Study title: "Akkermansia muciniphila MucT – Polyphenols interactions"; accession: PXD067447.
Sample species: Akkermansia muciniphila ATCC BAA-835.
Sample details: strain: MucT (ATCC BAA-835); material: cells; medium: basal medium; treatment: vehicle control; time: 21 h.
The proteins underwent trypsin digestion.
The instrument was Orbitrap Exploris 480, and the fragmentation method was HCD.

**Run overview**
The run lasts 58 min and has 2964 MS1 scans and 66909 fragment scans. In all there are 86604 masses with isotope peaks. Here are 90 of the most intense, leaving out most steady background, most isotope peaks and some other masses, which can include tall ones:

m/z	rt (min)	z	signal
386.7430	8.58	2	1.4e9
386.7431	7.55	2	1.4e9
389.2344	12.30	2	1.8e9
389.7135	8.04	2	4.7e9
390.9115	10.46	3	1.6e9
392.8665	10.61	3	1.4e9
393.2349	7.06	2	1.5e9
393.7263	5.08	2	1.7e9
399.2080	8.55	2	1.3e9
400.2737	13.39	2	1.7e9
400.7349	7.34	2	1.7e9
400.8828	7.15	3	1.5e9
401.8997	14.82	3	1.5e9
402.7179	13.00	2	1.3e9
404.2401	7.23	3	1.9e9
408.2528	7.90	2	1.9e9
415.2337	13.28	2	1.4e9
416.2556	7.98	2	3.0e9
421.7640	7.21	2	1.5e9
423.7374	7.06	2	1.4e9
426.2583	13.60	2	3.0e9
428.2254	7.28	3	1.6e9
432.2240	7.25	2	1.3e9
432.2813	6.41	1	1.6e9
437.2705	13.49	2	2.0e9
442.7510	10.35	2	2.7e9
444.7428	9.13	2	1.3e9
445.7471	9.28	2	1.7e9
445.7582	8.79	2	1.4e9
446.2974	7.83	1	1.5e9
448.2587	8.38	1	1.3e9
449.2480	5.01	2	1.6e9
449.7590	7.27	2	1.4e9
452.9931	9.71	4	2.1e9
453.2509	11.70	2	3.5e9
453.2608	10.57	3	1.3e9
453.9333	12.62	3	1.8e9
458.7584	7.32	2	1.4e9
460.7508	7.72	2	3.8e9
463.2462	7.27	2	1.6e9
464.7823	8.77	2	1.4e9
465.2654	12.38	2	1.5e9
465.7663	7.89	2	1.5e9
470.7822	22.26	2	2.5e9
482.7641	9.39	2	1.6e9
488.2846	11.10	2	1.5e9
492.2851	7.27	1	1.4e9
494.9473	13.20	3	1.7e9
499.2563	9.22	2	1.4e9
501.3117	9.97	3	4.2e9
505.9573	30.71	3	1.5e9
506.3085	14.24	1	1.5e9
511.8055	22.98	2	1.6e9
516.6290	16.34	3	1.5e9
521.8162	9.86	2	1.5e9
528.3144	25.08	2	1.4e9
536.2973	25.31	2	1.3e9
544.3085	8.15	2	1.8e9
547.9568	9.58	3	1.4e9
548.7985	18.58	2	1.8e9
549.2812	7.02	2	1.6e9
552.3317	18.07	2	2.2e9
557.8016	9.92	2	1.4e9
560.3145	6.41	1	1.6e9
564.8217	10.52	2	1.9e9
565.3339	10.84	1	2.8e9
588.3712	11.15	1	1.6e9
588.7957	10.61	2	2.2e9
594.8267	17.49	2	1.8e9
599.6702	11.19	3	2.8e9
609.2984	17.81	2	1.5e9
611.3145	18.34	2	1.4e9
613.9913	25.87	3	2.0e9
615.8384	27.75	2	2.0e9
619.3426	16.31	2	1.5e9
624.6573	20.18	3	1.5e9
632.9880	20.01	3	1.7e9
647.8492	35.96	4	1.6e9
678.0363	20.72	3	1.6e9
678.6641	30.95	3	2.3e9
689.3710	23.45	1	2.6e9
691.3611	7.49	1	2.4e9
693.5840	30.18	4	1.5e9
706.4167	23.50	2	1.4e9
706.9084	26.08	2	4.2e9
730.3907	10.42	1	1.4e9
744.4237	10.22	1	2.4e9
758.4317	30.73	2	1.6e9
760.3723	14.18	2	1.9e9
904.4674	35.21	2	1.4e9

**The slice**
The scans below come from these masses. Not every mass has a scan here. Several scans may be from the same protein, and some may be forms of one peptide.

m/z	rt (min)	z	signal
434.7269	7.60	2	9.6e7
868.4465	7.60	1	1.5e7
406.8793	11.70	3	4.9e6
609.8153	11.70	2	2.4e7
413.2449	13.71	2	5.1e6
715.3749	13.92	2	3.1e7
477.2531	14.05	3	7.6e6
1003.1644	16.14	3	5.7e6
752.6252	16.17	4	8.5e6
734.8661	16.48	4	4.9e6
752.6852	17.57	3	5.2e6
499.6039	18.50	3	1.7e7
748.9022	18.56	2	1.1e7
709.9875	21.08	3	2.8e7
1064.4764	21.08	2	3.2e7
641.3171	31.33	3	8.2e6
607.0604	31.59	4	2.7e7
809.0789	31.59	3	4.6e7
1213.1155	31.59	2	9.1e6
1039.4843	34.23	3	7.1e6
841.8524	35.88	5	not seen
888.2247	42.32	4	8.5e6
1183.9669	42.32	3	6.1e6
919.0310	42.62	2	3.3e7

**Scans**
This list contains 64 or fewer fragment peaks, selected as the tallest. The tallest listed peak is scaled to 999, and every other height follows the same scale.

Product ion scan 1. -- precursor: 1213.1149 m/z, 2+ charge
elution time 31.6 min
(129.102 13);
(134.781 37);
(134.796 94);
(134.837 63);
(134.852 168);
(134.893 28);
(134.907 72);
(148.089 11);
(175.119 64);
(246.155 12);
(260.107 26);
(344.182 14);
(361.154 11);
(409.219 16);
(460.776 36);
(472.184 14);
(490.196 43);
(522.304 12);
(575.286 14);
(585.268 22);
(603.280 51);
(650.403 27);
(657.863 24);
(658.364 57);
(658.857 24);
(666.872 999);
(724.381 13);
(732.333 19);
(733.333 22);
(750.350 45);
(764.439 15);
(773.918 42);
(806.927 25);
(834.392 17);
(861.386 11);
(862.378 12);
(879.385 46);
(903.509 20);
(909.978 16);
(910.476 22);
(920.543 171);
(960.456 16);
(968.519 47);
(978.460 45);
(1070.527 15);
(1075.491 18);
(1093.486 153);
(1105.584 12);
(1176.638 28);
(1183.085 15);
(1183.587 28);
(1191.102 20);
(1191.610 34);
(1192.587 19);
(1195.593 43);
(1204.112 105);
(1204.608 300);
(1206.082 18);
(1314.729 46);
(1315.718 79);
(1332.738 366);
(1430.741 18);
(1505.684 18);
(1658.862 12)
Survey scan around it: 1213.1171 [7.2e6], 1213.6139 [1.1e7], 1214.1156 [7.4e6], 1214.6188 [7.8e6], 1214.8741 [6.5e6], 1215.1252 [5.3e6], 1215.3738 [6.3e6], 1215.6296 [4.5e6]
Peptide matches:
* MQTELFEVDPLSDNRKLYAR - 99%
Fragment assignments:
175.119 → y1+ +R
246.155 → y2+ +A
409.219 → y3+ +Y
522.304 → y4+ +L
650.403 → y5+ +K
920.543 → y7+ +NR
1332.738 → y11+
666.872 → y11++
724.381 → y12++ +D
773.918 → y13++ +V
968.519 → y16++ +LFE
260.107 → b2+ +MQ
361.154 → b3+ +T
490.196 → b4+ +E
603.280 → b5+ +L
750.350 → b6+ +F
879.385 → b7+ +E
978.460 → b8+ +V
1093.486 → b9+ +D
1505.684 → b13+
903.509 → y7-NH3+
1105.584 → y9-NH3+
1314.729 → y11-H2O+
1315.718 → y11-NH3+
657.863 → y11-H2O++
658.364 → y11-NH3++
1430.741 → y12-NH3+
1658.862 → y14-NH3+
472.184 → b4-H2O+
585.268 → b5-H2O+
732.333 → b6-H2O+
861.386 → b7-H2O+
960.456 → b8-H2O+
575.286 → a5+
1204.112 → prec-H2O++
1204.608 → prec-NH3++
344.182 → int TEL

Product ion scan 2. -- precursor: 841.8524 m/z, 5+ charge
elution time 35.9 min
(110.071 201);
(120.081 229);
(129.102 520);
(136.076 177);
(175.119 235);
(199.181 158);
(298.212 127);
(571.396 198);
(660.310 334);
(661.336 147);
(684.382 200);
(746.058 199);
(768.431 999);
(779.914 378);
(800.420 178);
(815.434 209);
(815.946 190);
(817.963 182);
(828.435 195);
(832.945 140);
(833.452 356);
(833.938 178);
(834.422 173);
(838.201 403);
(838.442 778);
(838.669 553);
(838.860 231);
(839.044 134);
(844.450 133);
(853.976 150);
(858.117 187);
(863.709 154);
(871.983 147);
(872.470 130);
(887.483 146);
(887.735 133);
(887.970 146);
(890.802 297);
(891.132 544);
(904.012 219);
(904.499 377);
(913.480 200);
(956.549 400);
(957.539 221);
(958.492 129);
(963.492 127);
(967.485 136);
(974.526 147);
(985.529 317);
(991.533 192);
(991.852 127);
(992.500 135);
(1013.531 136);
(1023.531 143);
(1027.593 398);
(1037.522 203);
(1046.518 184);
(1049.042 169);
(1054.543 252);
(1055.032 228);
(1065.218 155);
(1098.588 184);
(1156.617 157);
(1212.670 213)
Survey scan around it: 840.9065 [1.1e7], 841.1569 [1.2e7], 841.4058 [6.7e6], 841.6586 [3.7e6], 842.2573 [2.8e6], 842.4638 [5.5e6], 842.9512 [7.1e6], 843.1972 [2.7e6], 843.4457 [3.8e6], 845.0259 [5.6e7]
Peptide matches:
* GRPSFDPLIIHVHHGSEVEKYTAVPEGLKDLVHTLASR - 90%
Fragment assignments:
175.119 → y1+ +R
684.382 → y6+
768.431 → y14++
817.963 → y15++ +V
904.012 → y17++ +TA
985.529 → y18++ +Y
958.492 → y26+++
991.533 → y27+++ +V
660.310 → b6+
1054.543 → b19++
746.058 → b20+++ +K
800.420 → b21+++ +Y
890.802 → b24+++ +TAV
838.442 → prec-NH3^5
110.071 → Imm-H
120.081 → Imm-F
136.076 → Imm-Y
891.132 → b24+++ isotope

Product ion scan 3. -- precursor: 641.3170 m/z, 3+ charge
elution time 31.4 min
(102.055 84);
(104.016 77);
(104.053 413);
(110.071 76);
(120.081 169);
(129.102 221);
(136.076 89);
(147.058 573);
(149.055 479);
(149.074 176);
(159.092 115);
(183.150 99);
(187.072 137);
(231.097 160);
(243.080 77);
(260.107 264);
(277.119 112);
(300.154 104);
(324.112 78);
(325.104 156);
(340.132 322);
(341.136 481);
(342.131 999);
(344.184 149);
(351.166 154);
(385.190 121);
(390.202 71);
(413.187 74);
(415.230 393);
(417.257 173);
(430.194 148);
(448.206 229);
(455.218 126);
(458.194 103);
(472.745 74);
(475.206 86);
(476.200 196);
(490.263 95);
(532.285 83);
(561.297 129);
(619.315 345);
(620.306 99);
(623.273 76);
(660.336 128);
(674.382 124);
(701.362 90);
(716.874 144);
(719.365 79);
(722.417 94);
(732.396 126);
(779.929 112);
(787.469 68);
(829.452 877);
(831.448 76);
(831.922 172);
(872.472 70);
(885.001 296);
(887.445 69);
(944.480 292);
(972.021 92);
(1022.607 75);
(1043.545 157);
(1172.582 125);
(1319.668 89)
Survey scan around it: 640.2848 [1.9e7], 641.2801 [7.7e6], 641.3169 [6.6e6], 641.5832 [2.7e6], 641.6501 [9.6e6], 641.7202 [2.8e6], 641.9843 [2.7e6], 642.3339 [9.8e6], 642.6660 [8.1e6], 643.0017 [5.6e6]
Compared with scan 1, the neutral mass is about 503.29 Da lighter. Shared peaks include that scan's b2+. Moved by the same mass, divided by the ion's charge: that scan's y7+ to 417.257 (y3+ here), y11+ to 829.452 (y7+ here), y11++ to 415.230 (y7++ here), y12++ to 472.745 (y8++ here), y16++ to 716.874 (y12++ here).
Peptide matches:
* MQTELFEVDPLSDNRK - 99%
Fragment assignments:
417.257 → y3+ +NRK
532.285 → y4+ +D
619.315 → y5+ +S
732.396 → y6+ +L
829.452 → y7+ +P
415.230 → y7++
944.480 → y8+ +D
472.745 → y8++
1043.545 → y9+ +V
1172.582 → y10+ +E
1319.668 → y11+ +F
660.336 → y11++
716.874 → y12++ +L
831.922 → y14++ +TE
260.107 → b2+ +MQ
129.102 → y1-H2O+
887.445 → y15-NH3++
243.080 → b2-NH3+
344.184 → int TEL
390.202 → int ELF
430.194 → int LSDN
102.055 → Imm-E
104.053 → Imm-M
120.081 → Imm-F

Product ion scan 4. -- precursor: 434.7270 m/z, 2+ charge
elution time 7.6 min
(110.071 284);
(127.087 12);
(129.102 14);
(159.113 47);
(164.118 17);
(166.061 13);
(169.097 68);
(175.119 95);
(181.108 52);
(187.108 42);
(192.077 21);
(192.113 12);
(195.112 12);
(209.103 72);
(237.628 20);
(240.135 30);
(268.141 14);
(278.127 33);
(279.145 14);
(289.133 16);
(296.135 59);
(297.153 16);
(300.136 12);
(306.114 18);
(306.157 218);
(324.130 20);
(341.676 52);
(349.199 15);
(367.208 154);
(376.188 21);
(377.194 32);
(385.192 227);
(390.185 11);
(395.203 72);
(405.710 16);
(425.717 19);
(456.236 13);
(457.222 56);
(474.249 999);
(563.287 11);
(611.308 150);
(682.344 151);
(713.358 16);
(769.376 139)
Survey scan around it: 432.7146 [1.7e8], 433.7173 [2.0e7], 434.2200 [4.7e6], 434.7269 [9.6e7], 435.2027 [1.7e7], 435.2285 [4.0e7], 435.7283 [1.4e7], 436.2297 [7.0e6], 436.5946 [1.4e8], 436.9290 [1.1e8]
Peptide matches:
* VSAHPAMR - 99%
Fragment assignments:
175.119 → y1+ +R
306.157 → y2+ +M
377.194 → y3+ +A
474.249 → y4+ +P
237.628 → y4++
611.308 → y5+ +H
682.344 → y6+ +A
341.676 → y6++
769.376 → y7+ +S
385.192 → y7++
187.108 → b2+ +VS
395.203 → b4+ +AH
563.287 → b6+ +PA
289.133 → y2-NH3+
456.236 → y4-H2O+
457.222 → y4-NH3+
376.188 → y7-H2O++
169.097 → b2-H2O+
240.135 → b3-H2O+
159.113 → a2+
367.208 → a4+
425.717 → prec-H2O++
181.108 → int AH-CO
209.103 → int AH
278.127 → int SAH-H2O
296.135 → int SAH
300.136 → int PAM
110.071 → Imm-H

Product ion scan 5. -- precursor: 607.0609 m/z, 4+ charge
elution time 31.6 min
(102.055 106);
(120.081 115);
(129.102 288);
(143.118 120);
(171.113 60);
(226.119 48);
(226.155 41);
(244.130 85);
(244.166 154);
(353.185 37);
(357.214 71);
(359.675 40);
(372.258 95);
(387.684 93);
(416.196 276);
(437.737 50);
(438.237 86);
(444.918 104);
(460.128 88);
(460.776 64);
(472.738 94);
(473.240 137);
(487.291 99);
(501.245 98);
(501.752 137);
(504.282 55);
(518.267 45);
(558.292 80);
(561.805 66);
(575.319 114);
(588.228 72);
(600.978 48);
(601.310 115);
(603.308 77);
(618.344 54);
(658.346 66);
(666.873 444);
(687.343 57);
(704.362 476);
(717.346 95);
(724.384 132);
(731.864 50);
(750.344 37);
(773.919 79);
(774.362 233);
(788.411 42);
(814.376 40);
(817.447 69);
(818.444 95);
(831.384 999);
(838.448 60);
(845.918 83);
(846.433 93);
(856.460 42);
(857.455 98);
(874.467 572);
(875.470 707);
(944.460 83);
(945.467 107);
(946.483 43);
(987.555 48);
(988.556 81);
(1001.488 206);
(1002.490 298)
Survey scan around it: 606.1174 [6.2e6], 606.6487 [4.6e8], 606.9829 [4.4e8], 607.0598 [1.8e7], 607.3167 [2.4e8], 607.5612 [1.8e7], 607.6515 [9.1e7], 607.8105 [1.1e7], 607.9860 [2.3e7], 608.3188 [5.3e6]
Same neutral mass as scan 1, in a different charge state and at about the same time. Recurring here: that scan's b6+, y11++, y12++ and y13++.
Peptide matches:
* MQTELFEVDPLSDNRKLYAR - 90%
Fragment assignments:
460.776 → y7++
561.805 → y9++ +SD
618.344 → y10++ +L
666.873 → y11++ +P
444.918 → y11+++
724.384 → y12++ +D
773.919 → y13++ +V
838.448 → y14++ +E
750.344 → b6+
102.055 → Imm-E
120.081 → Imm-F
Likely interfering peptide: KDIFAELGLGGDDDKPK [z=3] - b2+ 244.130, y2+ 244.166, b3+ 357.214, y3+ 372.258, y4+ 487.291, b4+ 504.282, b5+ 575.319, b6+ 704.362, y6+ 717.346, y7+ 774.362, b7+ 817.447, y8+ 831.384, b8+ 874.467, b9+ 987.555, y10+ 1001.488

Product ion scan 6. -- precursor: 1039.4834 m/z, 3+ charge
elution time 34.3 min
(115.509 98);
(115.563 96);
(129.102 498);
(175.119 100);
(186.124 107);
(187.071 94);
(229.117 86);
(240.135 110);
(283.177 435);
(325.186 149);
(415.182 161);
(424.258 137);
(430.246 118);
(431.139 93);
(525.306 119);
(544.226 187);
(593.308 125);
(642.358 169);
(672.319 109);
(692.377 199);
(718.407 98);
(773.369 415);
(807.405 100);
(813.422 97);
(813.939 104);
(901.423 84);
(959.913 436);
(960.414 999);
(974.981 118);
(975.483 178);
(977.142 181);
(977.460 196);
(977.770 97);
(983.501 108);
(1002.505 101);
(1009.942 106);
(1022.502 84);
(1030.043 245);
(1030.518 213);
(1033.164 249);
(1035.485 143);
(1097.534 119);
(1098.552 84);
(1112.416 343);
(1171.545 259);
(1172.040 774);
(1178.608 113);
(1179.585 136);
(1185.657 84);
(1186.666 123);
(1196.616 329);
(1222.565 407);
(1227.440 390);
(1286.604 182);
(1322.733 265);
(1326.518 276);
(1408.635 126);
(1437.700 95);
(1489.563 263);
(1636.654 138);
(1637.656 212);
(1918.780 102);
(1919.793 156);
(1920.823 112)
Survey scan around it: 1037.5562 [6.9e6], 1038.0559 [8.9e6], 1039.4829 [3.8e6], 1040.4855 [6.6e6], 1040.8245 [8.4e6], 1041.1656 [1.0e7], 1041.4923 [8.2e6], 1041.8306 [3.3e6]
Peptide matches:
* ADIDEKTPLNVPGKFYVDSSCIDCDLCR - 90%
Fragment assignments:
175.119 → y1+ +R
1920.823 → y17+
977.460 → y26+++
187.071 → b2+ +AD
415.182 → b4+ +ID
544.226 → b5+ +E
672.319 → b6+ +K
773.369 → b7+ +T
983.501 → b9+ +PL
1097.534 → b10+ +N
1196.616 → b11+ +V
813.422 → b15++
1178.608 → b11-H2O+
1179.585 → b11-NH3+

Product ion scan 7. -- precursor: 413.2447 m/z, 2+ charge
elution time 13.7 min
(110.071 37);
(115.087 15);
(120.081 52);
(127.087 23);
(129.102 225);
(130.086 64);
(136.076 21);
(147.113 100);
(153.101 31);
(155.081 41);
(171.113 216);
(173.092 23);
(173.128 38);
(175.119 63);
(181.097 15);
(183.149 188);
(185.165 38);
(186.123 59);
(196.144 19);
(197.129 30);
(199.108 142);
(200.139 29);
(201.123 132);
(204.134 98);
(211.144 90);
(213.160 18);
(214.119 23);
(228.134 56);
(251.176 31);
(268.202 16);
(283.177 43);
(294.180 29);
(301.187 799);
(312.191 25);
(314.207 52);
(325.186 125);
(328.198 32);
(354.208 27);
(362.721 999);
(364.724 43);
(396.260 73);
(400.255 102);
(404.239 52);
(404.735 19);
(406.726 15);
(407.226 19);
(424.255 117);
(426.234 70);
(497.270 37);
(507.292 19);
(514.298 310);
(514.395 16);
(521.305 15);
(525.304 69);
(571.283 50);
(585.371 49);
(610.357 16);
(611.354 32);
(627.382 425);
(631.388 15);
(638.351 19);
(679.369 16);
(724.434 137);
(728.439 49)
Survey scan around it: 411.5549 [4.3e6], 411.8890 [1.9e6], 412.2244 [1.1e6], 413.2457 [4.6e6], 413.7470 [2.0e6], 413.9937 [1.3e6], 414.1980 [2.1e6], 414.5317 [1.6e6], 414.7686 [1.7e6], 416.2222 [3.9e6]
Peptide matches:
* TPLNVPGK - 99%
Fragment assignments:
147.113 → y1+ +K
204.134 → y2+ +G
301.187 → y3+ +P
400.255 → y4+ +V
514.298 → y5+ +N
627.382 → y6+ +L
724.434 → y7+ +P
362.721 → y7++
199.108 → b2+ +TP
312.191 → b3+ +L
426.234 → b4+ +N
525.304 → b5+ +V
129.102 → y1-H2O+
130.086 → y1-NH3+
186.123 → y2-H2O+
283.177 → y3-H2O+
497.270 → y5-NH3+
610.357 → y6-NH3+
354.208 → y7-NH3++
181.097 → b2-H2O+
294.180 → b3-H2O+
507.292 → b5-H2O+
171.113 → a2+
404.239 → prec-H2O++
404.735 → prec-NH3++
127.087 → int PG-CO
155.081 → int PG
183.149 → int PL-CO
197.129 → int VP
200.139 → int LN-CO
211.144 → int PL
214.119 → int NV
228.134 → int LN
325.186 → int PLN
424.255 → int PLNV
521.305 → int PLNVP

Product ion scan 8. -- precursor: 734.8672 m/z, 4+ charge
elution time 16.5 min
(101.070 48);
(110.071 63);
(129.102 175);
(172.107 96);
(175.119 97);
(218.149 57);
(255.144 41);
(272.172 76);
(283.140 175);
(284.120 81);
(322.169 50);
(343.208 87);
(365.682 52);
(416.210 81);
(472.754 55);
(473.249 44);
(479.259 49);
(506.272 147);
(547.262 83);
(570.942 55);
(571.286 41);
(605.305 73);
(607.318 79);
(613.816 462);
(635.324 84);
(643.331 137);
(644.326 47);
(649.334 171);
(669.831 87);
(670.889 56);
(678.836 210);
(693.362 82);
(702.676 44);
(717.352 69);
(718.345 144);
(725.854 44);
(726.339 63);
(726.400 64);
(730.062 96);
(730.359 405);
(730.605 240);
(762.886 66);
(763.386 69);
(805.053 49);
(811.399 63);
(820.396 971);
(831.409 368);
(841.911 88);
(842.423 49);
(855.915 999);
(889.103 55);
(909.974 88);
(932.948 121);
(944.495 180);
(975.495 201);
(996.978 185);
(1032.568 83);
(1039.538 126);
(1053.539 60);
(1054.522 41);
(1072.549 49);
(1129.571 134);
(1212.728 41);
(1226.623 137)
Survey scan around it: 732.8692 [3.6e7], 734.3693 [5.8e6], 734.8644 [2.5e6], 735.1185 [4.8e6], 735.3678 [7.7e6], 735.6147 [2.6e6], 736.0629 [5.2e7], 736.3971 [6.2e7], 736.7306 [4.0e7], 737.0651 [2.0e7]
Peptide matches:
* RKPSCRPVSEESPADAPGQLTSHYAPR - 98%
Fragment assignments:
175.119 → y1+ +R
272.172 → y2+ +P
343.208 → y3+ +A
172.107 → y3++
506.272 → y4+ +Y
643.331 → y5+ +H
322.169 → y5++
730.359 → y6+ +S
365.682 → y6++
831.409 → y7+ +T
416.210 → y7++
944.495 → y8+ +L
472.754 → y8++
1072.549 → y9+ +Q
1129.571 → y10+ +G
1226.623 → y11+ +P
613.816 → y11++
649.334 → y12++ +A
635.324 → b11++
678.836 → b12++ +S
762.886 → b14++ +PA
820.396 → b15++ +D
547.262 → b15+++
855.915 → b16++ +A
570.942 → b16+++
932.948 → b18++ +PG
996.978 → b19++ +Q
702.676 → b20+++ +L
889.103 → b25+++
255.144 → y2-NH3+
605.305 → y11-NH3++
669.831 → b12-H2O++
811.399 → b15-H2O++
730.605 → prec-NH3++++
283.140 → int PGQ
101.070 → Imm-Q
110.071 → Imm-H
763.386 → b14++ isotope

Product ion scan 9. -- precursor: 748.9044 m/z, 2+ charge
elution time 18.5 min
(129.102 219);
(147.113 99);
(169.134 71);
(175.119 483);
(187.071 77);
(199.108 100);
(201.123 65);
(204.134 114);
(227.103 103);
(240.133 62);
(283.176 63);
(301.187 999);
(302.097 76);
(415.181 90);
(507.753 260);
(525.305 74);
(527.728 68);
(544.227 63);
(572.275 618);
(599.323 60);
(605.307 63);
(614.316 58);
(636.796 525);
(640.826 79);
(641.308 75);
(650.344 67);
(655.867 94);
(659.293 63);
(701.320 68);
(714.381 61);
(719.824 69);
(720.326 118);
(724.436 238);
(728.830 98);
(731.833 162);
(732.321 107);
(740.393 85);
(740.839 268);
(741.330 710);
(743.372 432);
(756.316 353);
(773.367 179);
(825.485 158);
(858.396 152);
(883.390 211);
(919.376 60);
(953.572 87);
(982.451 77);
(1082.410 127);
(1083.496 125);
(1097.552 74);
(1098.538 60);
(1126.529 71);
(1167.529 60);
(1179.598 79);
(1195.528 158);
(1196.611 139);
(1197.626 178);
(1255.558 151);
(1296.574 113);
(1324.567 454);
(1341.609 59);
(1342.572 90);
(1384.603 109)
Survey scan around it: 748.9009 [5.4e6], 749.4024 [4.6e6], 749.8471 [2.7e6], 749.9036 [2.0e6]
Compared with scan 7, this peptide measures about 671.32 Da heavier. Recurring here: scan 7's y1+, y2+, y3+ and y7+. Moved by the same mass: scan 7's b4+ to 1097.552 (b10+ here), b5+ to 1196.611 (b11+ here).
Peptide matches:
* ADIDEKTPLNVPGK - 99%
Fragment assignments:
147.113 → y1+ +K
204.134 → y2+ +G
301.187 → y3+ +P
724.436 → y7+
825.485 → y8+ +T
953.572 → y9+ +K
1197.626 → y11+ +DE
599.323 → y11++
655.867 → y12++ +I
187.071 → b2+ +AD
415.181 → b4+ +ID
544.227 → b5+ +E
773.367 → b7+ +KT
1097.552 → b10+ +PLN
1196.611 → b11+ +V
129.102 → y1-H2O+
283.176 → y3-H2O+
1179.598 → b11-NH3+
740.393 → prec-NH3++

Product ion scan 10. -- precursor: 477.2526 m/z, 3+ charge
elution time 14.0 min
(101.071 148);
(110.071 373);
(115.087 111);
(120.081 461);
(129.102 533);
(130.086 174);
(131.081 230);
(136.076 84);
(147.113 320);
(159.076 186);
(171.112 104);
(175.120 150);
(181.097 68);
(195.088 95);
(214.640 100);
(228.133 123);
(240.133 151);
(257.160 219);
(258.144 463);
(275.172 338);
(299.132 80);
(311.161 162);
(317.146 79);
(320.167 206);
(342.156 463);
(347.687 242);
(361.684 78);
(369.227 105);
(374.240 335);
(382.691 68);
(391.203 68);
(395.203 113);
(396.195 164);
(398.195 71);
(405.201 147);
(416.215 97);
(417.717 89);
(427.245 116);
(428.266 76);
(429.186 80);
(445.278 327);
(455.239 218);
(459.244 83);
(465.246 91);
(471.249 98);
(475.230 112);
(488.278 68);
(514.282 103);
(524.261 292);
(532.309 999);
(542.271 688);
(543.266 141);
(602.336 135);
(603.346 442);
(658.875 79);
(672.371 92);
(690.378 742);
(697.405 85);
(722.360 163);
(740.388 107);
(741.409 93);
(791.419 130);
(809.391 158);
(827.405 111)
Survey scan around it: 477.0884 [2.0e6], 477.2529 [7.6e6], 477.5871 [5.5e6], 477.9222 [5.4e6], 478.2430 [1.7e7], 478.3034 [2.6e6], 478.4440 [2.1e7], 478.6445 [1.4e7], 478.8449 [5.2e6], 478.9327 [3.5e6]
Peptide matches:
* FGHISPTSASAVQK - 99%
Fragment assignments:
147.113 → y1+ +K
275.172 → y2+ +Q
374.240 → y3+ +V
445.278 → y4+ +A
532.309 → y5+ +S
603.346 → y6+ +A
690.378 → y7+ +S
791.419 → y8+ +T
342.156 → b3+ +FGH
455.239 → b4+ +I
542.271 → b5+ +S
320.167 → b6++ +P
827.405 → b8+ +TS
129.102 → y1-H2O+
130.086 → y1-NH3+
257.160 → y2-H2O+
258.144 → y2-NH3+
672.371 → y7-H2O+
524.261 → b5-H2O+
311.161 → b6-H2O++
722.360 → b7-H2O+
361.684 → b7-H2O++
809.391 → b8-H2O+
405.201 → b8-H2O++
427.245 → a4+
471.249 → prec-H2O+++
131.081 → int SA-CO
159.076 → int SA
171.112 → int AV
195.088 → int GH
228.133 → int VQ
317.146 → int SASA
395.203 → int GHIS
101.071 → Imm-Q
110.071 → Imm-H
120.081 → Imm-F

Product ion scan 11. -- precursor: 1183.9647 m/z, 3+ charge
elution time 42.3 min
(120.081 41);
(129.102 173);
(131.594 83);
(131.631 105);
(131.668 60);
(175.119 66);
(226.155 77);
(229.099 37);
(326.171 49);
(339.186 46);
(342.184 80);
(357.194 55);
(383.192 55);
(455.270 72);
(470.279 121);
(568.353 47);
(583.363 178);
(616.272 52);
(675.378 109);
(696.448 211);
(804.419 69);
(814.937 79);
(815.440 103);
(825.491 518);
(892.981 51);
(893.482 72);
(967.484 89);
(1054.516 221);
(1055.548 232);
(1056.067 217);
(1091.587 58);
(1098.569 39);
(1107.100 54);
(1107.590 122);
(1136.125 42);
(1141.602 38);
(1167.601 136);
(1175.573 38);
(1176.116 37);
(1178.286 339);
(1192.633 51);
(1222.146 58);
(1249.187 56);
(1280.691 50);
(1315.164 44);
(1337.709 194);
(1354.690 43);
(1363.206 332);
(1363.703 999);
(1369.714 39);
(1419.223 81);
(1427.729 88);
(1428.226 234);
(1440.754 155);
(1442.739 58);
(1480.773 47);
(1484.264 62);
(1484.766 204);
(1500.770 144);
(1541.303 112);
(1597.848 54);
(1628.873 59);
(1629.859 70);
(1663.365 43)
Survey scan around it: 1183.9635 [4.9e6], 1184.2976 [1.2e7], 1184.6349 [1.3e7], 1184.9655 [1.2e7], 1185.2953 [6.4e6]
Peptide matches:
* KPMLLLEPGENFAPVEGVKYGLLSYEGTSALAR - 99%
Fragment assignments:
175.119 → y1+ +R
675.378 → y7+
804.419 → y8+ +E
967.484 → y9+ +Y
1054.516 → y10+ +S
1167.601 → y11+ +L
1280.691 → y12+ +L
1337.709 → y13+ +G
1500.770 → y14+ +Y
1628.873 → y15+ +K
814.937 → y15++
892.981 → y17++ +GV
1363.206 → y26++
1427.729 → y27++ +E
1484.264 → y28++ +L
226.155 → b2+ +KP
357.194 → b3+ +M
470.279 → b4+ +L
583.363 → b5+ +L
696.448 → b6+ +L
825.491 → b7+ +E
1369.714 → b12+
1440.754 → b13+ +A
1107.100 → b20++
1354.690 → y26-NH3++
339.186 → b3-H2O+
1091.587 → b10-NH3+
1098.569 → b20-NH3++
1178.286 → prec-NH3+++
229.099 → int PM
326.171 → int PVE
342.184 → int PML
383.192 → int PVEG
455.270 → int PMLL
568.353 → int PMLLL
616.272 → int PGENFA
120.081 → Imm-F
815.440 → y15++ isotope
893.482 → y17++ isotope
1363.703 → y26++ isotope
1428.226 → y27++ isotope
1484.766 → y28++ isotope

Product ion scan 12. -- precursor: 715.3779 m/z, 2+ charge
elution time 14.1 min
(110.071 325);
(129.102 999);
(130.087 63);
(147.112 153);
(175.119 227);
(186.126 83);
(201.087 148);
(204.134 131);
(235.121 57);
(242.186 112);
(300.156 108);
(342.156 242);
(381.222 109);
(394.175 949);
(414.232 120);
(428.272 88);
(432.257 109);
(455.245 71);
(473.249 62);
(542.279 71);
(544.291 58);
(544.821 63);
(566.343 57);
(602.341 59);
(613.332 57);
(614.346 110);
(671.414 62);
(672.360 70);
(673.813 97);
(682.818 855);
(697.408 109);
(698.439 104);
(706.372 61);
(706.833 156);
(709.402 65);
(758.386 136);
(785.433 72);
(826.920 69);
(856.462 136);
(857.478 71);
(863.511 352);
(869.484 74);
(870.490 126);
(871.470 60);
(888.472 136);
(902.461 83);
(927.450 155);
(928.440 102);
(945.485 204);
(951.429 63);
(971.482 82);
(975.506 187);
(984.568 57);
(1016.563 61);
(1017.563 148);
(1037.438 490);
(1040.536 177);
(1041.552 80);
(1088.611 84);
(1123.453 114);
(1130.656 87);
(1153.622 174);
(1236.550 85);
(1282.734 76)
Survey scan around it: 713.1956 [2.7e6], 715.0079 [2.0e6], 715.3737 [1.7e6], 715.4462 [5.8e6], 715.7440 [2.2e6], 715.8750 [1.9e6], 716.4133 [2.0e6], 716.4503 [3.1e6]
The same neutral mass as scan 10, at another charge and at about the same time. The peaks in common include that scan's b3+, b4+, b5+ and y1+.
Peptide matches:
* FGHISPTSASAVQK - 90%
Fragment assignments:
147.112 → y1+ +K
888.472 → y9+
975.506 → y10+ +S
1088.611 → y11+ +I
613.332 → y12++ +H
342.156 → b3+ +FGH
455.245 → b4+ +I
542.279 → b5+ +S
129.102 → y1-H2O+
130.087 → y1-NH3+
672.360 → y7-H2O+
706.372 → prec-H2O++
110.071 → Imm-H

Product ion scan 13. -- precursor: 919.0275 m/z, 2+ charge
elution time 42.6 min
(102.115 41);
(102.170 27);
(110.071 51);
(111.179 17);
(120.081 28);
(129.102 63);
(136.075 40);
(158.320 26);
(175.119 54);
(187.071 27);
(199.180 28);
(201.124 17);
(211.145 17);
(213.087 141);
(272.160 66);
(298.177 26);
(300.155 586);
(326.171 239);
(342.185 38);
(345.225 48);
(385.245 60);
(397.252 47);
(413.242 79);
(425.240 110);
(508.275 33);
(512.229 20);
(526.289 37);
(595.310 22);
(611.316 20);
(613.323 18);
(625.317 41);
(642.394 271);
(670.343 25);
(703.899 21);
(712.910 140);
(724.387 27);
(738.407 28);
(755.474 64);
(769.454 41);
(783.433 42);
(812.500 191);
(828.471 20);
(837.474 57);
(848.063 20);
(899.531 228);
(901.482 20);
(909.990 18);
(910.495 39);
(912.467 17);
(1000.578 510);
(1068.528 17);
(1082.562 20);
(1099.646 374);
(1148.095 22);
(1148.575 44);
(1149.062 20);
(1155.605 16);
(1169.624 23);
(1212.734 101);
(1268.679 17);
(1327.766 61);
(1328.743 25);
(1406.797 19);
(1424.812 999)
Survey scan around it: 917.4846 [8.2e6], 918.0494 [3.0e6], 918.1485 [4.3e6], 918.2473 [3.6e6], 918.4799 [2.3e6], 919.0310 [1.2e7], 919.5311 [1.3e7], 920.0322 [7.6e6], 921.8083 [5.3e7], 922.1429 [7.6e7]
Peptide matches:
* ADIIPDIVTSGLPTVAVR - 99%
Fragment assignments:
175.119 → y1+ +R
345.225 → y3+ +AV
642.394 → y6+ +PTV
755.474 → y7+ +L
812.500 → y8+ +G
899.531 → y9+ +S
1000.578 → y10+ +T
1099.646 → y11+ +V
1212.734 → y12+ +I
1327.766 → y13+ +D
1424.812 → y14+ +P
712.910 → y14++
769.454 → y15++ +I
187.071 → b2+ +AD
300.155 → b3+ +I
413.242 → b4+ +I
625.317 → b6+ +PD
738.407 → b7+ +I
837.474 → b8+ +V
1406.797 → y14-H2O+
703.899 → y14-H2O++
272.160 → a3+
385.245 → a4+
201.124 → int VT
211.145 → int IP
213.087 → int PD
298.177 → int PTV
326.171 → int IPD
425.240 → int PDIV
526.289 → int PDIVT
613.323 → int PDIVTS

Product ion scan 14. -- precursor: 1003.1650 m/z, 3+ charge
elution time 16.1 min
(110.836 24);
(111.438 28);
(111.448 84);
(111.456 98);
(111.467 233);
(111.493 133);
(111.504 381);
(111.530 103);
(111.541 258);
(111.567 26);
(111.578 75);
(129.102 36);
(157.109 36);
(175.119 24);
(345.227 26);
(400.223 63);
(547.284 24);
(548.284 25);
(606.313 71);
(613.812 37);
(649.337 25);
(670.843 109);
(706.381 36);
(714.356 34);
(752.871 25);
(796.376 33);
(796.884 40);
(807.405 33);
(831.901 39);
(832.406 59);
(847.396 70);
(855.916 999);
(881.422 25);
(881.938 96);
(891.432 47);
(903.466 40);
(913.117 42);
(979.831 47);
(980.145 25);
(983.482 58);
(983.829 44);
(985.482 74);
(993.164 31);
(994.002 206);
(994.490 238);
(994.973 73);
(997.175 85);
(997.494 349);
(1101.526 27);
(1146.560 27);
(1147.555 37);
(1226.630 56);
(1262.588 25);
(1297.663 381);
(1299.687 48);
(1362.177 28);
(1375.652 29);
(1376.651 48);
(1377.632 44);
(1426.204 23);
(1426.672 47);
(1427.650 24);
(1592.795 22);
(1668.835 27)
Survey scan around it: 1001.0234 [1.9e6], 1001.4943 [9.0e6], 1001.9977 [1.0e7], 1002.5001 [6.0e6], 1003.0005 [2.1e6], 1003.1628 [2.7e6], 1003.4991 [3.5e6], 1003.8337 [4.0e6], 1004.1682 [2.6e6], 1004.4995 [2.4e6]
Peptide matches:
* RKPSC(+71.04)RPVSEESPADAPGQLTSHYAPR - 35%
Fragment assignments:
175.119 → y1+ +R
1226.630 → y11+
613.812 → y11++
1297.663 → y12+ +A
649.337 → y12++
1426.204 → y26++
400.223 → b6++
606.313 → b10++
670.843 → b11++ +E
714.356 → b12++ +S
855.916 → b15++ +PAD
891.432 → b16++ +A
157.109 → y1-H2O+
847.396 → b15-NH3++
997.175 → prec-H2O+++
997.494 → prec-NH3+++

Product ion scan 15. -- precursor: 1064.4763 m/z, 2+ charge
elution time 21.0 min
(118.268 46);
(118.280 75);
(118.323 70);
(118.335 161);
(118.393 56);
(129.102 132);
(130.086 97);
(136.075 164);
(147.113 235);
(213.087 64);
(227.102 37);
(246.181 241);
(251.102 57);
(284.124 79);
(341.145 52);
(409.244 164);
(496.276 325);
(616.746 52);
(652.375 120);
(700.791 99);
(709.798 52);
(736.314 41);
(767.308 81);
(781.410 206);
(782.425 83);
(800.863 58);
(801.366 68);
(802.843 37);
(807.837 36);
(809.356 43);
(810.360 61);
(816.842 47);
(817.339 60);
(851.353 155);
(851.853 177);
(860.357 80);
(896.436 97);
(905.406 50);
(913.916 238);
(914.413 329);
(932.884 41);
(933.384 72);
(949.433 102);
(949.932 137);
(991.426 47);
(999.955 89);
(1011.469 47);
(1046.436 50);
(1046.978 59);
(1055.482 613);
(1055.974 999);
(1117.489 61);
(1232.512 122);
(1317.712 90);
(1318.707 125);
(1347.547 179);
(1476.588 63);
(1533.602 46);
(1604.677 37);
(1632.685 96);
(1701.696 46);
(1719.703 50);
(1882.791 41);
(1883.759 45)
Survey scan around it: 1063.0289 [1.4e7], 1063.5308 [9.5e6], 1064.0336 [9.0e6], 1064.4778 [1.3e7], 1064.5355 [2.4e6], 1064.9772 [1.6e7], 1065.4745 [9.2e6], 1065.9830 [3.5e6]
Peptide matches:
* ETAPENFGRDDDEGVSYVK - 99%
Fragment assignments:
147.113 → y1+ +K
246.181 → y2+ +V
409.244 → y3+ +Y
496.276 → y4+ +S
781.410 → y7+ +EGV
896.436 → y8+ +D
1011.469 → y9+ +D
800.863 → y14++
913.916 → y16++ +PE
949.433 → y17++ +A
999.955 → y18++ +T
1117.489 → b10+
1232.512 → b11+ +D
1347.547 → b12+ +D
1476.588 → b13+ +E
1533.602 → b14+ +G
767.308 → b14++
1632.685 → b15+ +V
816.842 → b15++
1719.703 → b16+ +S
860.357 → b16++
991.426 → b18++ +YV
129.102 → y1-H2O+
130.086 → y1-NH3+
905.406 → y16-NH3++
213.087 → b2-H2O+
284.124 → b3-H2O+
807.837 → b15-H2O++
1701.696 → b16-H2O+
851.353 → b16-H2O++
851.853 → b16-NH3++
932.884 → b17-H2O++
933.384 → b17-NH3++
1604.677 → a15+
1055.974 → prec-NH3++
227.102 → int PE
251.102 → int SY
341.145 → int PEN
136.075 → Imm-Y
801.366 → y14++ isotope
817.339 → b15++ isotope
914.413 → y16++ isotope
949.932 → y17++ isotope

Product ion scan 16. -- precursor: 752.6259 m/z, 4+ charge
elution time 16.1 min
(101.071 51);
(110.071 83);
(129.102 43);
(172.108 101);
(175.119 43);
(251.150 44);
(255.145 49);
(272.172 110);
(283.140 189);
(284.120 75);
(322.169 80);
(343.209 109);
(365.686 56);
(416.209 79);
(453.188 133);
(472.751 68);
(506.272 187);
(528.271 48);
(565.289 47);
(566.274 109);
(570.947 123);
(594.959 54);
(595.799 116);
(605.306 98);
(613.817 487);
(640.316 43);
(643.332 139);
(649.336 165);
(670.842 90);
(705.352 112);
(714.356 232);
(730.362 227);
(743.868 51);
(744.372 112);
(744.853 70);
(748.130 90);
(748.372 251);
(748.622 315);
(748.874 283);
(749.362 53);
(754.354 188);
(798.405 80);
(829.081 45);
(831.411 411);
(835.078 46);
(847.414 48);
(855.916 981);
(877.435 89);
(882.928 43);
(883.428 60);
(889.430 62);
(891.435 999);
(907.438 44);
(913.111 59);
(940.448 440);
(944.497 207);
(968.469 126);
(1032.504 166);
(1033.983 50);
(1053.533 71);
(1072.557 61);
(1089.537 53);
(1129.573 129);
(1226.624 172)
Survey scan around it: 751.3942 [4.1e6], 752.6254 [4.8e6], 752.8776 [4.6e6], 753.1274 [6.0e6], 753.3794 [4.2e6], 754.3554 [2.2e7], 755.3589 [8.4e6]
Compared with scan 8, the neutral mass is about 71.03 Da heavier. Shared peaks include that scan's y7++, y8+, y8++, y9+, y10+, y11+, y11++ and y12++. Shifted by that mass, divided by the ion's charge: scan 8's b11++ to 670.842, b12++ to 714.356, b14++ to 798.405, b15++ to 855.916, b15+++ to 570.947.
Peptide matches:
* RKPSC(+71.04)RPVSEESPADAPGQLTSHYAPR - 60%
Fragment assignments:
175.119 → y1+ +R
272.172 → y2+ +P
343.209 → y3+ +A
172.108 → y3++
506.272 → y4+ +Y
730.362 → y6+ +SH
365.686 → y6++
831.411 → y7+ +T
416.209 → y7++
944.497 → y8+ +L
472.751 → y8++
1072.557 → y9+ +Q
1129.573 → y10+ +G
565.289 → y10++
1226.624 → y11+ +P
613.817 → y11++
649.336 → y12++ +A
643.332 → b5+
322.169 → b5++
670.842 → b11++
714.356 → b12++ +S
798.405 → b14++ +PA
855.916 → b15++ +D
570.947 → b15+++
891.435 → b16++ +A
968.469 → b18++ +PG
1032.504 → b19++ +Q
255.145 → y2-NH3+
528.271 → y9-NH3++
605.306 → y11-NH3++
705.352 → b12-H2O++
882.928 → b16-NH3++
748.130 → prec-H2O++++
748.372 → prec-NH3++++
283.140 → int PGQ
101.071 → Imm-Q
110.071 → Imm-H
748.622 → prec-NH3++++ isotope
748.874 → prec-NH3++++ 2nd isotope
883.428 → b16-NH3++ isotope

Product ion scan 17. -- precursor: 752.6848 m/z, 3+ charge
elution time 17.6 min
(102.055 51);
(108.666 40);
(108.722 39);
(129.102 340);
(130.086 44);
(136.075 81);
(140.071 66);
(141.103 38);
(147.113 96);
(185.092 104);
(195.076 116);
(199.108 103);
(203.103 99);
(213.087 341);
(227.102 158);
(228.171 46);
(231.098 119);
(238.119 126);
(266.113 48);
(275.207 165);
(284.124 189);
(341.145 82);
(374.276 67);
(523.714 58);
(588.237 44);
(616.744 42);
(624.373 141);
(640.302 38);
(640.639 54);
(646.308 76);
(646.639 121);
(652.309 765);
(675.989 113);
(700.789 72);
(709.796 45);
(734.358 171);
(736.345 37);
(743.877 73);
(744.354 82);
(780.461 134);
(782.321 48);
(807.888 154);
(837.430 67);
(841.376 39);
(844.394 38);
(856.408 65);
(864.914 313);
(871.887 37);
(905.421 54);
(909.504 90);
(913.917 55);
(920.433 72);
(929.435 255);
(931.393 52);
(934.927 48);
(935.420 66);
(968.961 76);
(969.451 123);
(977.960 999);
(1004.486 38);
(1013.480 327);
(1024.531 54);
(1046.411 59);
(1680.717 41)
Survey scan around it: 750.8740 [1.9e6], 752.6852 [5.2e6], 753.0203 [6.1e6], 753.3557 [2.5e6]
Compared with scan 15, this peptide measures about 128.09 Da heavier. Recurring here: scan 15's y1+. Shifted by that mass, divided by the ion's charge: scan 15's y2+ to 374.276 (y3+ here), y4+ to 624.373 (y5+ here), y7+ to 909.504 (y8+ here), y8+ to 1024.531 (y9+ here), y14++ to 864.914 (y15++ here).
Peptide matches:
* ETAPENFGRDDDEGVSYVKK - 99%
Fragment assignments:
147.113 → y1+ +K
275.207 → y2+ +K
374.276 → y3+ +V
624.373 → y5+ +SY
780.461 → y7+ +GV
909.504 → y8+ +E
1024.531 → y9+ +D
734.358 → y13++
807.888 → y14++ +F
864.914 → y15++ +N
929.435 → y16++ +E
977.960 → y17++ +P
652.309 → y17+++
1013.480 → y18++ +A
675.989 → y18+++
231.098 → b2+ +ET
129.102 → y1-H2O+
130.086 → y1-NH3+
856.408 → y15-NH3++
920.433 → y16-H2O++
968.961 → y17-H2O++
969.451 → y17-NH3++
213.087 → b2-H2O+
284.124 → b3-H2O+
102.055 → a1+
203.103 → a2+
199.108 → int PE-CO
227.102 → int PE
228.171 → int VK
341.145 → int PEN
136.075 → Imm-Y

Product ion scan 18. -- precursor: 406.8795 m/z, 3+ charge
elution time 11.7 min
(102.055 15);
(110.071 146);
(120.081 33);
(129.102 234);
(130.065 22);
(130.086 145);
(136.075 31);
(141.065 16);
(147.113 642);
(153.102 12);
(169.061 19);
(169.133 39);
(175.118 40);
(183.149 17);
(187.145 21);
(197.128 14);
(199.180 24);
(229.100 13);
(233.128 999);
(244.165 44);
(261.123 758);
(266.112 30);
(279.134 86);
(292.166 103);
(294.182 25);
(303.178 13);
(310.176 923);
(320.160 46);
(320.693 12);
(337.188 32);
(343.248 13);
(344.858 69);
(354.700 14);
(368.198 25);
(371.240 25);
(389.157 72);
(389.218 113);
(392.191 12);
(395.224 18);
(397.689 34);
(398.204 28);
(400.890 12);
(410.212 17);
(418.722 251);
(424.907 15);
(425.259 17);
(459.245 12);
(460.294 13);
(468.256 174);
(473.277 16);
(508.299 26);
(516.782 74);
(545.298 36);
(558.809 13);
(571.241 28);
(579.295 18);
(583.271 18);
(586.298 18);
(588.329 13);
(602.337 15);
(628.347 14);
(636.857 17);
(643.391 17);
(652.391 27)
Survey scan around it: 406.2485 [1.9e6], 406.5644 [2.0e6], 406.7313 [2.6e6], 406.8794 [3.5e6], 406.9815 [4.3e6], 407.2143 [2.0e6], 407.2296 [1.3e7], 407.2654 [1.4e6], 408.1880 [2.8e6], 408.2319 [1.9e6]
Peptide matches:
* EGPVTREQFR - 90%
Fragment assignments:
175.118 → y1+ +R
368.198 → y5++
418.722 → y6++ +T
468.256 → y7++ +V
516.782 → y8++ +P
344.858 → y8+++
545.298 → y9++ +G
410.212 → y6-NH3++
169.061 → b2-H2O+
266.112 → b3-H2O+
102.055 → a1+
120.081 → Imm-F

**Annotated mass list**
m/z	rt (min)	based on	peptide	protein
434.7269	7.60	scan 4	VSAHPAMR	Threonylcarbamoyl-AMP synthase (B2UMG3)
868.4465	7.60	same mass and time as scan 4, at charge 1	VSAHPAMR	Threonylcarbamoyl-AMP synthase (B2UMG3)
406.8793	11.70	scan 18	EGPVTREQFR	Threonylcarbamoyl-AMP synthase (B2UMG3)
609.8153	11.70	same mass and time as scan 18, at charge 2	EGPVTREQFR	Threonylcarbamoyl-AMP synthase (B2UMG3)
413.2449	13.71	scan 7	TPLNVPGK	Putative ferredoxin (B2UNL9)
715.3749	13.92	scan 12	FGHISPTSASAVQK	Threonylcarbamoyl-AMP synthase (B2UMG3)
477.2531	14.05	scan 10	FGHISPTSASAVQK	Threonylcarbamoyl-AMP synthase (B2UMG3)
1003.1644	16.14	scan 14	RKPSC(+71.04)RPVSEESPADAPGQLTSHYAPR (only a guess)	Threonylcarbamoyl-AMP synthase (B2UMG3), if the peptide is right
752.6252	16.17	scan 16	RKPSC(+71.04)RPVSEESPADAPGQLTSHYAPR (uncertain)	Threonylcarbamoyl-AMP synthase (B2UMG3), if the peptide is right
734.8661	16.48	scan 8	RKPSCRPVSEESPADAPGQLTSHYAPR	Threonylcarbamoyl-AMP synthase (B2UMG3)
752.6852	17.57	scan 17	ETAPENFGRDDDEGVSYVKK	Putative ferredoxin (B2UNL9)
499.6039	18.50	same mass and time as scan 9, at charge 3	ADIDEKTPLNVPGK	Putative ferredoxin (B2UNL9)
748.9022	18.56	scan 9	ADIDEKTPLNVPGK	Putative ferredoxin (B2UNL9)
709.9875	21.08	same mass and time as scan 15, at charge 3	ETAPENFGRDDDEGVSYVK	Putative ferredoxin (B2UNL9)
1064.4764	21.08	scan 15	ETAPENFGRDDDEGVSYVK	Putative ferredoxin (B2UNL9)
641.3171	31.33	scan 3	MQTELFEVDPLSDNRK	Threonylcarbamoyl-AMP synthase (B2UMG3)
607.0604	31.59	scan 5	MQTELFEVDPLSDNRKLYAR	Threonylcarbamoyl-AMP synthase (B2UMG3)
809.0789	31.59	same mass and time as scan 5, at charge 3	MQTELFEVDPLSDNRKLYAR	Threonylcarbamoyl-AMP synthase (B2UMG3)
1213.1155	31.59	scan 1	MQTELFEVDPLSDNRKLYAR	Threonylcarbamoyl-AMP synthase (B2UMG3)
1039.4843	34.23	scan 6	ADIDEKTPLNVPGKFYVDSSCIDCDLCR	Putative ferredoxin (B2UNL9)
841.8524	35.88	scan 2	GRPSFDPLIIHVHHGSEVEKYTAVPEGLKDLVHTLASR	Threonylcarbamoyl-AMP synthase (B2UMG3)
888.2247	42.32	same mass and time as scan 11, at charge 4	KPMLLLEPGENFAPVEGVKYGLLSYEGTSALAR	Threonylcarbamoyl-AMP synthase (B2UMG3)
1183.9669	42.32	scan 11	KPMLLLEPGENFAPVEGVKYGLLSYEGTSALAR	Threonylcarbamoyl-AMP synthase (B2UMG3)
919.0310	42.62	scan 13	ADIIPDIVTSGLPTVAVR	Threonylcarbamoyl-AMP synthase (B2UMG3)

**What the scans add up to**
- Scans 1, 2, 3, 4, 5, 8, 10, 11, 12, 13 and 18: 9 peptides of Threonylcarbamoyl-AMP synthase (Amuc_0269, B2UMG3). These scans cover residues 1-20, 59-96, 109-134, 152-165, 206-215 and 223-282 of its 348 residues. Scans 14 and 16 may belong here too.
- Scans 6, 7, 9, 15 and 17: 5 peptides of Putative ferredoxin (Amuc_1922, B2UNL9). These scans cover residues 2-49 of its 77 residues.